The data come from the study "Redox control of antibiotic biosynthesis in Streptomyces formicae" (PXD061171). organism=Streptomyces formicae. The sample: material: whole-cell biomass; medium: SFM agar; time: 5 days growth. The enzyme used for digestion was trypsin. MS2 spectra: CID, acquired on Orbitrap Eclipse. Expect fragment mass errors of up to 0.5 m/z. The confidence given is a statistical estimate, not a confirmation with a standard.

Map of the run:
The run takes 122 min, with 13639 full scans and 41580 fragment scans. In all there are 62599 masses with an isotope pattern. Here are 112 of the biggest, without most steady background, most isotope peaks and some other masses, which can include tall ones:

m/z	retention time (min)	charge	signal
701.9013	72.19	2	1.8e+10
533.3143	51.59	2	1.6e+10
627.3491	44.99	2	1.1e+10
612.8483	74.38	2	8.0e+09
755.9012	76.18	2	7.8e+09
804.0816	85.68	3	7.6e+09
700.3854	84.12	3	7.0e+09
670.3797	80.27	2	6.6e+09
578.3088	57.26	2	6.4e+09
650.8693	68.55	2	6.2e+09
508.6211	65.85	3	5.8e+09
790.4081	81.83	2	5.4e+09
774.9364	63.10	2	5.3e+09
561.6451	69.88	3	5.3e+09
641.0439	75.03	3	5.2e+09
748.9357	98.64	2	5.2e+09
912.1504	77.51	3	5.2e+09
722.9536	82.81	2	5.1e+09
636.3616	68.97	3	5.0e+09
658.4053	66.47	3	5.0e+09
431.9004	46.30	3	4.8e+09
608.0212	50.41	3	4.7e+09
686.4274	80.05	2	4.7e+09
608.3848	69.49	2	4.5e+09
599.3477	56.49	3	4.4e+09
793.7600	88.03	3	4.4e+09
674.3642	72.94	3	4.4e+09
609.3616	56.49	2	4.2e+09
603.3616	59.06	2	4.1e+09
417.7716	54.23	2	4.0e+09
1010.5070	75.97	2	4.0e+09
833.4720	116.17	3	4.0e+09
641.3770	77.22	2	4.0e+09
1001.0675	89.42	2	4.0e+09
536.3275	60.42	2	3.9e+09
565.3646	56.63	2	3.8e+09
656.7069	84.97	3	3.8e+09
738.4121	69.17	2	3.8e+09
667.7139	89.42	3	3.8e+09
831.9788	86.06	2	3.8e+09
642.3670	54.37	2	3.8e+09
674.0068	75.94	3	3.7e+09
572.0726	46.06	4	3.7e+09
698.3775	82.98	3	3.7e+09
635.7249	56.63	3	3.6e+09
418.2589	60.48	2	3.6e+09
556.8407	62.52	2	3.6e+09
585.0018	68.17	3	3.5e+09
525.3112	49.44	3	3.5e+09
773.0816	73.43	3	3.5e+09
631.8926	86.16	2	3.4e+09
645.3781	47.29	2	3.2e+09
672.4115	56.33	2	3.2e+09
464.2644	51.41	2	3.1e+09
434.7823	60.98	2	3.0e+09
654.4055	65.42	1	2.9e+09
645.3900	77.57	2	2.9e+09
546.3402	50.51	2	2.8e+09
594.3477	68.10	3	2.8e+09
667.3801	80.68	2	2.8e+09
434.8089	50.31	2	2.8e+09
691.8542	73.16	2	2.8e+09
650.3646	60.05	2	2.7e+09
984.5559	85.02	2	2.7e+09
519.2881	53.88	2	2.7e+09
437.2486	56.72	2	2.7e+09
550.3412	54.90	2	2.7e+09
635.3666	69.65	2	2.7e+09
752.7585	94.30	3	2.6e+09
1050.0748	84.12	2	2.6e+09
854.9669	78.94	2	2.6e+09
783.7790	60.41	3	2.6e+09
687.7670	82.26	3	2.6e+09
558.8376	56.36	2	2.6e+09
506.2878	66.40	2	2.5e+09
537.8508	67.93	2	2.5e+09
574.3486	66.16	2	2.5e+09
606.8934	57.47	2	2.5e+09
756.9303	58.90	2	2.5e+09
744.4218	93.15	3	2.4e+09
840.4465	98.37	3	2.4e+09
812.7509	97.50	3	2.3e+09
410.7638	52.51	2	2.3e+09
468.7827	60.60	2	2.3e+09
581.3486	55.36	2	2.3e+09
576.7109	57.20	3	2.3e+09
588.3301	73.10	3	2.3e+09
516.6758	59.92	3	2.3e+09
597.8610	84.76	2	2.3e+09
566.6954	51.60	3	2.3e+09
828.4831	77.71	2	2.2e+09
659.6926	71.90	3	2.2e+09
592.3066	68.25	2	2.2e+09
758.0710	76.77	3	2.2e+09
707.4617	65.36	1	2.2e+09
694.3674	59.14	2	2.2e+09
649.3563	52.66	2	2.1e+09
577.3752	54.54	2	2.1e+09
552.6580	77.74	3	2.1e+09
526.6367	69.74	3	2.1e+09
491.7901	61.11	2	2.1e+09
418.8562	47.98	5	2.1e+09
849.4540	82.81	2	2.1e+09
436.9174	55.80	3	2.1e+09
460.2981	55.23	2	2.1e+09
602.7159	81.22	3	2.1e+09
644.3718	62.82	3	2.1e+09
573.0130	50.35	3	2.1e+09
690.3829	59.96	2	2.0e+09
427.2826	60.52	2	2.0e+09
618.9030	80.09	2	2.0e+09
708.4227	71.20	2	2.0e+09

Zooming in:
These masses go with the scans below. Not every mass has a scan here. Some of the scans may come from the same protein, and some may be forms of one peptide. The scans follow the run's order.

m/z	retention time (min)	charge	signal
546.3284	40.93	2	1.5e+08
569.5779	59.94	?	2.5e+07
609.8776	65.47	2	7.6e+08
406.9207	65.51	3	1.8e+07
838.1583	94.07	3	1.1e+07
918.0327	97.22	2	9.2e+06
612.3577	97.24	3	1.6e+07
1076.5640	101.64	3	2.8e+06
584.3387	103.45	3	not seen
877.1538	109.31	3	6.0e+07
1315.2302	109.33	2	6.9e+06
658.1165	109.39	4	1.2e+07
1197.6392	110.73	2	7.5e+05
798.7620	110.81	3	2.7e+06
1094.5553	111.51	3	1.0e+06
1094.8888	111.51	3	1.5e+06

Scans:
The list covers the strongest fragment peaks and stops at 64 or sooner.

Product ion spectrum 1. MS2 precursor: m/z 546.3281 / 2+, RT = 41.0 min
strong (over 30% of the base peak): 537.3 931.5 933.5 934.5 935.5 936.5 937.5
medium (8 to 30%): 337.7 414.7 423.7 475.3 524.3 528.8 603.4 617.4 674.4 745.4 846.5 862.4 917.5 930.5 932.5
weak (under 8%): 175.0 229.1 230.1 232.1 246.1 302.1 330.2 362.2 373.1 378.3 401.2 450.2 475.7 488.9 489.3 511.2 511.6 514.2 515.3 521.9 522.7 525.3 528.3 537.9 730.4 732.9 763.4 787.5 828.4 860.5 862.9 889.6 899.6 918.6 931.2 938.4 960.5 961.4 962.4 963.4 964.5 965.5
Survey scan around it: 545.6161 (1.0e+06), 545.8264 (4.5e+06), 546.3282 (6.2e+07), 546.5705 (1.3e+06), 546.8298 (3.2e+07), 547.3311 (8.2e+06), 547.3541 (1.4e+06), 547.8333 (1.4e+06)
Candidate: [TMTpro]-GIQAATAR, 99%
From: DNA gyrase subunit B (gyrB, A0A291QCA5)
Fragment assignments: y1 = 175.0, y2 = 246.1, y5 = 489.3, y6 = 617.4, y7 = 730.4, b1 = 362.2, b2 = 475.3, b3 = 603.4, b4 = 674.4, b5 = 745.4, b6 = 846.5, b7 = 917.5, y2-17 = 229.1, y3-17 = 330.2, y4-17 = 401.2, b6-18 = 828.4, b7-18 = 899.6, parent-18^2 = 537.3, b7 M+1 = 918.6

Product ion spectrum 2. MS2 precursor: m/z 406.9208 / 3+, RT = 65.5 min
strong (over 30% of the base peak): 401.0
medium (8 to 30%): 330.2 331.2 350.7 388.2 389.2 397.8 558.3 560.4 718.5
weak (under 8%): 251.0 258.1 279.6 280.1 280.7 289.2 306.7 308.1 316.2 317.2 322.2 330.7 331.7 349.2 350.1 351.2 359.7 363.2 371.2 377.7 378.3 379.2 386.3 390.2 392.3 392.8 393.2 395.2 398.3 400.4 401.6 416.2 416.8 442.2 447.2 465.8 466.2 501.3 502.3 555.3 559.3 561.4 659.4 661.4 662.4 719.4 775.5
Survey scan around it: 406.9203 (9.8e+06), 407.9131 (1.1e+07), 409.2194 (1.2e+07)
Candidate: [TMTpro]-AALTGLVNR, 99%
From: DNA gyrase subunit B (gyrB, A0A291QCA5)
Fragment assignments: y2 = 289.2, y3 = 388.2, y4 = 501.3, y5 = 558.3, y5^2 = 279.6, y6 = 659.4, y6^2 = 330.2, b2 = 447.2, b3 = 560.4, b4 = 661.4, b4^2 = 331.2, b5 = 718.5, b5^2 = 359.7, b6^2 = 416.2, b7^2 = 465.8, b5-18^2 = 350.7, parent-18^3 = 401.0, y3 M+1 = 389.2, y4 M+1 = 502.3, y5 M+1 = 559.3, b3 M+1 = 561.4, b4 M+1 = 662.4, b5 M+1 = 719.4

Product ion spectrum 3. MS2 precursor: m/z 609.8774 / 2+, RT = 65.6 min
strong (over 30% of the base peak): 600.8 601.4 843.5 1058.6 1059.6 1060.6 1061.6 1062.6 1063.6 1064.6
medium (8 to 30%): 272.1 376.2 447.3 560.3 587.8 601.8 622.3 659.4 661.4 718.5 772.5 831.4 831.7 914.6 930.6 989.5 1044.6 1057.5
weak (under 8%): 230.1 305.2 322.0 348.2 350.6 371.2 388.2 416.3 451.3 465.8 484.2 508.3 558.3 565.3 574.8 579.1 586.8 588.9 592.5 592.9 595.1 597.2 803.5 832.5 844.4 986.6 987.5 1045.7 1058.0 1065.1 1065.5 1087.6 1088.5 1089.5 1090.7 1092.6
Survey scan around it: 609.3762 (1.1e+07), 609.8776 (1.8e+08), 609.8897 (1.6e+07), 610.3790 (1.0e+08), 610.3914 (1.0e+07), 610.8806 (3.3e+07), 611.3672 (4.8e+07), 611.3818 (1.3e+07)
Same neutral mass as scan 2, in a different charge state and at about the same time. Shared peaks include that scan's b2, b3, b4, b5, y3, y5 and y6.
Candidate: [TMTpro]-AALTGLVNR, 99%
From: DNA gyrase subunit B (gyrB, A0A291QCA5)
Fragment assignments: y3 = 388.2, y5 = 558.3, y6 = 659.4, y7 = 772.5, y8 = 843.5, b1 = 376.2, b2 = 447.3, b3 = 560.3, b4 = 661.4, b5 = 718.5, b6 = 831.4, b7 = 930.6, b8 = 1044.6, y2-17 = 272.1, y3-17 = 371.2, y4-17 = 484.2, a1 = 348.2, a6 = 803.5, parent-18^2 = 600.8, y8 M+1 = 844.4, b8 M+1 = 1045.7

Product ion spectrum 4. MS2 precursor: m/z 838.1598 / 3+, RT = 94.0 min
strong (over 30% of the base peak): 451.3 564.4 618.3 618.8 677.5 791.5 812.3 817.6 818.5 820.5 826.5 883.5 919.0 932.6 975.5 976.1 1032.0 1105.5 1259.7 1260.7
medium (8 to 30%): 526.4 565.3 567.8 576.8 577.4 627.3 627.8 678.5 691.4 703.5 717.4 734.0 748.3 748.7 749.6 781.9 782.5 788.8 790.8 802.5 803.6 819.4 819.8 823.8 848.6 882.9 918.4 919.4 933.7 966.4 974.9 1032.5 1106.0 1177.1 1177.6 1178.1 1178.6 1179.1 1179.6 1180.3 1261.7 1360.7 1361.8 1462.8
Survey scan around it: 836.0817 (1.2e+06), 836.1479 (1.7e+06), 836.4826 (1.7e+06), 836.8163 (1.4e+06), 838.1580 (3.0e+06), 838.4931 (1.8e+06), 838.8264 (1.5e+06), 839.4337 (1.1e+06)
Candidate: [TMTpro]-ATLLNPHTTPDDLAALLK[TMTpro], 99%
From: Siderophore biosynthesis L-2,4-diaminobutyrate decarboxylase (KY5_1977c, A0A291Q678)
Fragment assignments: y1 = 451.3, y2 = 564.4, y3 = 677.5, y4 = 748.7, y6 = 932.6, y9 = 1259.7, y10 = 1360.7, y13^2 = 848.6, b4 = 703.5, b5 = 817.6, b7^2 = 526.4, b8^2 = 576.8, b9^2 = 627.8, b14^2 = 883.5, b15^2 = 919.0, b16^2 = 975.5, b17^2 = 1032.0, b12-18^2 = 781.9, y2 M+1 = 565.3, y3 M+1 = 678.5, b5 M+1 = 818.5

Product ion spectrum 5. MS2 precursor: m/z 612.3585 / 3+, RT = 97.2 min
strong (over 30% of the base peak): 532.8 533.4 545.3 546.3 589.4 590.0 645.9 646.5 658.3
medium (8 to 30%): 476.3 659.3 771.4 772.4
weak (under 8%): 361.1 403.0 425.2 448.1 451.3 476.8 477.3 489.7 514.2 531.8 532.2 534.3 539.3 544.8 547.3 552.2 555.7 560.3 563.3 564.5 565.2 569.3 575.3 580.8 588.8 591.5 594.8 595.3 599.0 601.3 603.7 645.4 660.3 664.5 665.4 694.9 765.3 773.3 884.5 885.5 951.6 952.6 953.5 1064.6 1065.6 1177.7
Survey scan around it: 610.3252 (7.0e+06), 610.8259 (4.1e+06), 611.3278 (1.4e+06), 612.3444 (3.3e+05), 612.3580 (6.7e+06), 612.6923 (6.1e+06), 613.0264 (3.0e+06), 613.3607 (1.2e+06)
Candidate: [TMTpro]-LFVTGELLLPSGER, 99%
From: Holo-[acyl-carrier-protein] synthase (acpS, A0A291QDH0)
Fragment assignments: y4 = 448.1, y5 = 545.3, y6 = 658.3, y7 = 771.4, y8 = 884.5, b3 = 664.5, b4 = 765.3, b6 = 951.6, b6^2 = 476.3, b7 = 1064.6, b7^2 = 532.8, b8 = 1177.7, b8^2 = 589.4, b9^2 = 645.9, y5 M+1 = 546.3, y6 M+1 = 659.3, b3 M+1 = 665.4

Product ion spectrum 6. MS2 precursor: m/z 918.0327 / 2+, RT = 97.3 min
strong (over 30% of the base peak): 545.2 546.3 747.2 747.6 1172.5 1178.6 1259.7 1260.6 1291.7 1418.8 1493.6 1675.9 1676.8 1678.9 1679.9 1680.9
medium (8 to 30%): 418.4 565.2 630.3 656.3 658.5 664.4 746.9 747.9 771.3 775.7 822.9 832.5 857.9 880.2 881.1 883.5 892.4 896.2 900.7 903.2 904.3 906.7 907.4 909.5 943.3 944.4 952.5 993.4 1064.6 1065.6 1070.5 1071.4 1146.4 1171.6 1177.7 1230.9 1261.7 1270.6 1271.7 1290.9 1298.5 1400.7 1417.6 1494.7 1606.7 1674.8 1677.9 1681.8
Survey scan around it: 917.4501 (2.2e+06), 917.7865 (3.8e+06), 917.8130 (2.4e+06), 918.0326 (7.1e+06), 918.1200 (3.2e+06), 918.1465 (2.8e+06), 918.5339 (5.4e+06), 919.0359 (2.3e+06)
The same neutral mass as scan 5, at another charge and at about the same time. The peaks in common include that scan's b3, b7, b8, y5, y6 and y7.
Candidate: [TMTpro]-LFVTGELLLPSGER, 99%
From: Holo-[acyl-carrier-protein] synthase (acpS, A0A291QDH0)
Fragment assignments: y5 = 545.2, y6 = 658.5, y7 = 771.3, y10 = 1070.5, y11 = 1171.6, y12 = 1270.6, y13 = 1417.6, b1 = 418.4, b2 = 565.2, b3 = 664.4, b7 = 1064.6, b8 = 1177.7, b9 = 1290.9, y13-17 = 1400.7, b7 M+1 = 1065.6

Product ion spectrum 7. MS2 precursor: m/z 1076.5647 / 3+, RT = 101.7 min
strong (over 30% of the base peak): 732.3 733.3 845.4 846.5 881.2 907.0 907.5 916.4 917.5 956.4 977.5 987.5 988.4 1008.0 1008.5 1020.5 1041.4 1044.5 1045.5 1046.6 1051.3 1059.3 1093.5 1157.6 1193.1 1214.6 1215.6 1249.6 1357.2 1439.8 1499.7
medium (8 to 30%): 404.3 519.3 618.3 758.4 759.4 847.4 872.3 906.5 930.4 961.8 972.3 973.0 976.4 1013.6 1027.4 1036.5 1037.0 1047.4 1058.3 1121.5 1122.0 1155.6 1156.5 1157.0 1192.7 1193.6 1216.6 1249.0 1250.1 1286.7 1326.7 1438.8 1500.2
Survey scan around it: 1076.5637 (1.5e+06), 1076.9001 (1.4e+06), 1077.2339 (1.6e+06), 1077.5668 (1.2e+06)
Candidate: [TMTpro]-VDPAASPAAAGLLGC[Carbamidomethyl]GVMAGIGAAINTGEVGR, 90%
From: Formaldehyde dehydrogenase MscR, NAD/mycothiol-dependent / S-nitrosomycothiol reductase MscR (KY5_7790, A0A291QMM6)
Fragment assignments: y6 = 618.3, y7 = 732.3, y9 = 916.4, y10 = 987.5, y11 = 1044.5, y12 = 1157.6, y13 = 1214.6, y21^2 = 1008.5, y22^2 = 1037.0, b1 = 404.3, b2 = 519.3, b5 = 758.4, b8 = 1013.6, b10 = 1155.6, b13 = 1438.8, b17^2 = 906.5, b18^2 = 972.3, b19^2 = 1008.0, b22^2 = 1121.5, b23^2 = 1156.5, b25^2 = 1249.0, y8 or b6 = 845.4, y7 M+1 = 733.3

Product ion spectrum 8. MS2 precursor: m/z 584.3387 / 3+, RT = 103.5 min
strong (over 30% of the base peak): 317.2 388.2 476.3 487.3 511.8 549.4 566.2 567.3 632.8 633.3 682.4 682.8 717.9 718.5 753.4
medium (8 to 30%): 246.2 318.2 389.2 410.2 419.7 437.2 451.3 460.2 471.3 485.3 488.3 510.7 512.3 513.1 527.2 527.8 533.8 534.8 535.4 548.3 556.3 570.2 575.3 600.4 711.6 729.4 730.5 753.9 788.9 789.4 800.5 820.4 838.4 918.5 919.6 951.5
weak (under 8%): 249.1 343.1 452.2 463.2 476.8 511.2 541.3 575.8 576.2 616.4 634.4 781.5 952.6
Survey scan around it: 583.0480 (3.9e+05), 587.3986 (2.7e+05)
Candidate: [TMTpro]-ELSFGLAELVAAAR, 99%
From: GTPase Obg (obg, A0A291Q7Q6)
Fragment assignments: y2 = 246.2, y3 = 317.2, y4 = 388.2, y5 = 487.3, y6 = 600.4, y7 = 729.4, y8 = 800.5, b4 = 781.5, b5 = 838.4, b6 = 951.5, b7^2 = 511.8, b9^2 = 632.8, b10^2 = 682.4, b11^2 = 717.9, b12^2 = 753.4, b13^2 = 788.9, b3-18 = 616.4, b5-18 = 820.4, y4 M+1 = 389.2, y5 M+1 = 488.3, y7 M+1 = 730.5

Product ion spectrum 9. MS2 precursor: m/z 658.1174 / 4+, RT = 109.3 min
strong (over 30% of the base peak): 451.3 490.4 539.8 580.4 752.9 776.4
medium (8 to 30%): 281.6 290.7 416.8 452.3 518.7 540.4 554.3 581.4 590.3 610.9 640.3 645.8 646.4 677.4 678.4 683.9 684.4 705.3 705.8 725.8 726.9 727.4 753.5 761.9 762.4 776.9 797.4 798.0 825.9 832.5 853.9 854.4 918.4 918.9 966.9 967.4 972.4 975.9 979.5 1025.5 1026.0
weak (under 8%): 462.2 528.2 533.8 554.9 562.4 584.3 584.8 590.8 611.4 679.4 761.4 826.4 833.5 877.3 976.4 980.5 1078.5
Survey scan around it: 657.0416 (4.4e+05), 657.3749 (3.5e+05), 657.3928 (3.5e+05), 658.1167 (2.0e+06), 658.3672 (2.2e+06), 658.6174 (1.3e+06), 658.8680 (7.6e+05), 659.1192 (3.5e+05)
Candidate: [TMTpro]-LDLDAFVTETIALEDVEK[TMTpro], 99%
From: Formaldehyde dehydrogenase MscR, NAD/mycothiol-dependent / S-nitrosomycothiol reductase MscR (KY5_7790, A0A291QMM6)
Fragment assignments: y1 = 451.3, y2 = 580.4, y2^2 = 290.7, y5^2 = 462.2, y6^2 = 518.7, y7^2 = 554.3, y8^2 = 610.9, y10^2 = 725.8, y11^2 = 776.4, y12^2 = 825.9, b3 = 646.4, b4 = 761.4, b5 = 832.5, b6 = 979.5, b6^2 = 490.4, b7 = 1078.5, b7^2 = 539.8, b10^2 = 705.3, b11^2 = 761.9, b12^2 = 797.4, b13^2 = 853.9, b14^2 = 918.4, b15^2 = 975.9, b16^2 = 1025.5, y2-18 = 562.4, b11-18^2 = 752.9, y1 M+1 = 452.3, y2 M+1 = 581.4, b5 M+1 = 833.5, b6 M+1 = 980.5

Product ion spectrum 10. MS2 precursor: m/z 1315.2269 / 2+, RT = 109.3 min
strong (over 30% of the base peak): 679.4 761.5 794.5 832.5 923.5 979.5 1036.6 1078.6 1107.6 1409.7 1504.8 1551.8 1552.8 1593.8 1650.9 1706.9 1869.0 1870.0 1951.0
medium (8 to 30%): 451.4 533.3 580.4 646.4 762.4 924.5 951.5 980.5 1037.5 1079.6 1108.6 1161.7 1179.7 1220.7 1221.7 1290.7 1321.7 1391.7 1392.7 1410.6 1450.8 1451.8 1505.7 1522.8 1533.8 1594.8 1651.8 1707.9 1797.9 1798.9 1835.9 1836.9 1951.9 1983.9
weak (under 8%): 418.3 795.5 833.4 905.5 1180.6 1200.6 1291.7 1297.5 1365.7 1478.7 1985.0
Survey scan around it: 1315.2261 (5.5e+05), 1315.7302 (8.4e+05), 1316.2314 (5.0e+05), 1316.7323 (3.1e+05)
Same neutral mass as scan 9, in a different charge state and at about the same time. Shared peaks include scan 9's b3, b4, b5, b6, b7, y1 and y2.
Candidate: [TMTpro]-LDLDAFVTETIALEDVEK[TMTpro], 99%
From: Formaldehyde dehydrogenase MscR, NAD/mycothiol-dependent / S-nitrosomycothiol reductase MscR (KY5_7790, A0A291QMM6)
Fragment assignments: y1 = 451.4, y2 = 580.4, y3 = 679.4, y4 = 794.5, y5 = 923.5, y6 = 1036.6, y7 = 1107.6, y8 = 1220.7, y9 = 1321.7, y10 = 1450.8, y11 = 1551.8, y12 = 1650.9, y13 = 1797.9, y14 = 1869.0, y15 = 1983.9, b1 = 418.3, b2 = 533.3, b3 = 646.4, b4 = 761.5, b5 = 832.5, b6 = 979.5, b7 = 1078.6, b8 = 1179.7, b10 = 1409.7, b11 = 1522.8, b12 = 1593.8, b13 = 1706.9, b14 = 1835.9, b15 = 1951.0, y5-18 = 905.5, y11-18 = 1533.8, b8-18 = 1161.7, b9-18 = 1290.7, b10-18 = 1391.7, b11-18 = 1504.8, a6 = 951.5, b4 M+1 = 762.4, y4 M+1 = 795.5, b5 M+1 = 833.4, y5 M+1 = 924.5, b6 M+1 = 980.5, y6 M+1 = 1037.5, b7 M+1 = 1079.6, y7 M+1 = 1108.6, b8 M+1 = 1180.6, y8 M+1 = 1221.7, b9-18 M+1 = 1291.7, b10-18 M+1 = 1392.7, b10 M+1 = 1410.6, y10 M+1 = 1451.8, b11-18 M+1 = 1505.7, y11 M+1 = 1552.8, b12 M+1 = 1594.8, y12 M+1 = 1651.8, b13 M+1 = 1707.9, y13 M+1 = 1798.9, b14 M+1 = 1836.9, y14 M+1 = 1870.0, b15 M+1 = 1951.9, y15 M+1 = 1985.0

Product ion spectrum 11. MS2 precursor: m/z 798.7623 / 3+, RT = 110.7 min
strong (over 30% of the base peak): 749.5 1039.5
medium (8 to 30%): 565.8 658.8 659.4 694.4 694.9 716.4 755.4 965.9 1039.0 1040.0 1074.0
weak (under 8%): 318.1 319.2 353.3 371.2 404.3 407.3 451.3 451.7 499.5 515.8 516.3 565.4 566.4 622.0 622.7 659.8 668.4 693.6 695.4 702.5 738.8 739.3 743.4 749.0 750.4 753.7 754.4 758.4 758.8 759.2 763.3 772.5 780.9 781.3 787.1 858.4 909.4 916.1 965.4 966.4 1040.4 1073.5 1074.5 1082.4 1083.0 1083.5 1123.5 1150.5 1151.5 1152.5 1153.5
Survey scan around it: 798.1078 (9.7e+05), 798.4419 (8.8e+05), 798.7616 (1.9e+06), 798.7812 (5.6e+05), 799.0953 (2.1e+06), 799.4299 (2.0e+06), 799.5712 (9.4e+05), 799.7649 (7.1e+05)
Candidate: [TMTpro]-VLGQVTLDDAAQADDLFSVL, 60%; anything else, 40%
From: DNA gyrase subunit B (gyrB, A0A291QCA5), if the peptide is right
Fragment assignments: y3 = 318.1, b1 = 404.3, b4 = 702.5, b8^2 = 565.8, b10^2 = 658.8, b11^2 = 694.4, b16^2 = 965.9, b17^2 = 1039.5, b12-18^2 = 749.5, b18-18^2 or b18-17^2 = 1074.0

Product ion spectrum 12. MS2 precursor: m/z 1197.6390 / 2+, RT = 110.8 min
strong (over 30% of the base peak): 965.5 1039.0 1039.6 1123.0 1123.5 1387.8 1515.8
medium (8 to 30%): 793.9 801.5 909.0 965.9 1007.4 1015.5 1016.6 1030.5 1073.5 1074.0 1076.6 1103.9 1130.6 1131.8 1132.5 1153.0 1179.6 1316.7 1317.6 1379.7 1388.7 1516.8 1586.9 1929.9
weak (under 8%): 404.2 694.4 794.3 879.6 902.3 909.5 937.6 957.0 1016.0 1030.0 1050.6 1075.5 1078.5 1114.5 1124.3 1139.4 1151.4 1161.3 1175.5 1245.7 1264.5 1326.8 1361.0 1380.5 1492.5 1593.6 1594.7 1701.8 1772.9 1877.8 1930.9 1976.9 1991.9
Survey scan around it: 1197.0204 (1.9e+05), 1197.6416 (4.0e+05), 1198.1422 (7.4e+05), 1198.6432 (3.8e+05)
Candidate: [TMTpro]-VLGQVTLDDAAQADDLFSVL, 99%
From: DNA gyrase subunit B (gyrB, A0A291QCA5)
Fragment assignments: y8 = 879.6, y9 = 1007.4, y10 = 1078.5, y12 = 1264.5, y13 = 1379.7, y18 = 1877.8, b1 = 404.2, b5 = 801.5, b7 = 1015.5, b8 = 1130.6, b9 = 1245.7, b10 = 1316.7, b11 = 1387.8, b12 = 1515.8, b13 = 1586.9, b14 = 1701.8, b16 = 1929.9, y11-17 = 1132.5, b8 M+1 = 1131.8, b10 M+1 = 1317.6, y13 M+1 = 1380.5, b11 M+1 = 1388.7, b12 M+1 = 1516.8, b16 M+1 = 1930.9

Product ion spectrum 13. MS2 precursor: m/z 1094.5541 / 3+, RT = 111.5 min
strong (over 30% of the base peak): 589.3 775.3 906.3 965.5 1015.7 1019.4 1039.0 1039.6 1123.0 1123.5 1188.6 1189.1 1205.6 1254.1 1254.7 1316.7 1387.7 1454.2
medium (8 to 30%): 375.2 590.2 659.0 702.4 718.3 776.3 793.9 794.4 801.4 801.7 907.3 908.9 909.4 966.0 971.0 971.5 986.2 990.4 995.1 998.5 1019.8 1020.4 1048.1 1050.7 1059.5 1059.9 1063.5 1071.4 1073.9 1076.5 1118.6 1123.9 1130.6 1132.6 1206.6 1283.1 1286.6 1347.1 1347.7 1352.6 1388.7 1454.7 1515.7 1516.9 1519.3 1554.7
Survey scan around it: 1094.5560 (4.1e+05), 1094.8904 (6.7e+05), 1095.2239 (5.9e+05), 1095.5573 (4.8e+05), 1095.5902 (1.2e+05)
Against scan 12, this peptide measures about 887.38 Da heavier. The peaks in common include that scan's b5, b7, b8, b10, b11 and b12.
Candidate: [TMTpro]-VLGQVTLDDAAQADDLFSVLMGEDVEAR, 99%
From: DNA gyrase subunit B (gyrB, A0A291QCA5)
Fragment assignments: y3 = 375.2, y5 = 589.3, y6 = 718.3, y7 = 775.3, y8 = 906.3, y9 = 1019.4, y10 = 1118.6, y11 = 1205.6, y12 = 1352.6, y20^2 = 1076.5, b4 = 702.4, b5 = 801.4, b7 = 1015.7, b8 = 1130.6, b10 = 1316.7, b10^2 = 659.0, b11 = 1387.7, b12 = 1515.7, b15^2 = 908.9, b16^2 = 965.5, b17^2 = 1039.0, b20^2 = 1188.6, b21^2 = 1254.1, b23^2 = 1347.7, b25^2 = 1454.2, b7-17 = 998.5, b19-18^2 = 1123.0, y5 M+1 = 590.2, y7 M+1 = 776.3, y8 M+1 = 907.3, y11 M+1 = 1206.6, b11 M+1 = 1388.7, b12 M+1 = 1516.9

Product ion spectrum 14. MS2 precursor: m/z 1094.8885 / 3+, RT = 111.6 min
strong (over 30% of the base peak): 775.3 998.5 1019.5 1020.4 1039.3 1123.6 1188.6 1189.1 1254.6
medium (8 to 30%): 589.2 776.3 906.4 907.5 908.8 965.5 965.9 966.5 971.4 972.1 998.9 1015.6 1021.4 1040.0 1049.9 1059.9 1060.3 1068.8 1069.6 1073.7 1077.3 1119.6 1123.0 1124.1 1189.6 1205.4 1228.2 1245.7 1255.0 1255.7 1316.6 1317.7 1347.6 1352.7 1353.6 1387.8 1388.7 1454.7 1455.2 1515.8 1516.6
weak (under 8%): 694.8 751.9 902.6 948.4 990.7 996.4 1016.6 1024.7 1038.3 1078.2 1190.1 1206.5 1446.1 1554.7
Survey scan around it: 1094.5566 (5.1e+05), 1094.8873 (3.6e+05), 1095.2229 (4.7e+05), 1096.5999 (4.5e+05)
Candidate: [TMTpro]-VLGQVTLDDAAQADDLFSVLMGEDVEAR via the M+1 peak, 85%; anything else, 15%
From: DNA gyrase subunit B (gyrB, A0A291QCA5)
Fragment assignments: y5 = 589.2, y7 = 775.3, y8 = 906.4, y9 = 1019.5, y12 = 1352.7, y17^2 = 948.4, b6 = 902.6, b7 = 1015.6, b9 = 1245.7, b10 = 1316.6, b11 = 1387.8, b12 = 1515.8, b15^2 = 908.8, b16^2 = 965.5, b17^2 = 1039.3, b20^2 = 1189.1, b21^2 = 1254.6, b25^2 = 1454.7, b18-18^2 = 1073.7, b19-18^2 = 1123.0, y7 M+1 = 776.3, y8 M+1 = 907.5, y12 M+1 = 1353.6, b11 M+1 = 1388.7, b12 M+1 = 1516.6

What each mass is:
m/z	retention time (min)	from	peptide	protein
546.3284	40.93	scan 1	[TMTpro]-GIQAATAR	gyrB
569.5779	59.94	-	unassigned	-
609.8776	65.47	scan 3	[TMTpro]-AALTGLVNR	gyrB
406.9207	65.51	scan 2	[TMTpro]-AALTGLVNR	gyrB
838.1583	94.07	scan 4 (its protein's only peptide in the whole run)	[TMTpro]-ATLLNPHTTPDDLAALLK[TMTpro]	Siderophore biosynthesis L-2,4-diaminobutyrate decarboxylase (A0A291Q678) (rests on one peptide)
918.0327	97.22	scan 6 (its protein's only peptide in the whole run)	[TMTpro]-LFVTGELLLPSGER	acpS (rests on one peptide)
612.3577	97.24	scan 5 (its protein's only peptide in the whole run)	[TMTpro]-LFVTGELLLPSGER	acpS (rests on one peptide)
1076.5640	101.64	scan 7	[TMTpro]-VDPAASPAAAGLLGC[Carbamidomethyl]GVMAGIGAAINTGEVGR	Formaldehyde dehydrogenase MscR, NAD/mycothiol-dependent / S-nitrosomycothiol reductase MscR (A0A291QMM6)
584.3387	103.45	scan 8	[TMTpro]-ELSFGLAELVAAAR	obg
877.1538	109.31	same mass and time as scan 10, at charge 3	[TMTpro]-LDLDAFVTETIALEDVEK[TMTpro]	Formaldehyde dehydrogenase MscR, NAD/mycothiol-dependent / S-nitrosomycothiol reductase MscR (A0A291QMM6)
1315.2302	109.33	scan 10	[TMTpro]-LDLDAFVTETIALEDVEK[TMTpro]	Formaldehyde dehydrogenase MscR, NAD/mycothiol-dependent / S-nitrosomycothiol reductase MscR (A0A291QMM6)
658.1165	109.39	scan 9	[TMTpro]-LDLDAFVTETIALEDVEK[TMTpro]	Formaldehyde dehydrogenase MscR, NAD/mycothiol-dependent / S-nitrosomycothiol reductase MscR (A0A291QMM6)
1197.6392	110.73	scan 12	[TMTpro]-VLGQVTLDDAAQADDLFSVL	gyrB
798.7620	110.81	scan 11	[TMTpro]-VLGQVTLDDAAQADDLFSVL (uncertain)	gyrB, if the peptide is right
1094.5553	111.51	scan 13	[TMTpro]-VLGQVTLDDAAQADDLFSVLMGEDVEAR	gyrB
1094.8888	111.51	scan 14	[TMTpro]-VLGQVTLDDAAQADDLFSVLMGEDVEAR via the M+1 peak	gyrB

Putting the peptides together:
- Scans 1, 2, 3, 12, 13 and 14: 4 peptides of DNA gyrase subunit B (gyrB, A0A291QCA5). These scans cover residues 336-344, 424-431 and 645-672 of its 688 residues. Scan 11 may belong here too.
- Scans 7, 9 and 10: 2 peptides of Formaldehyde dehydrogenase MscR, NAD/mycothiol-dependent / S-nitrosomycothiol reductase MscR (KY5_7790, A0A291QMM6). These scans cover residues 148-179 and 327-344 of its 361 residues.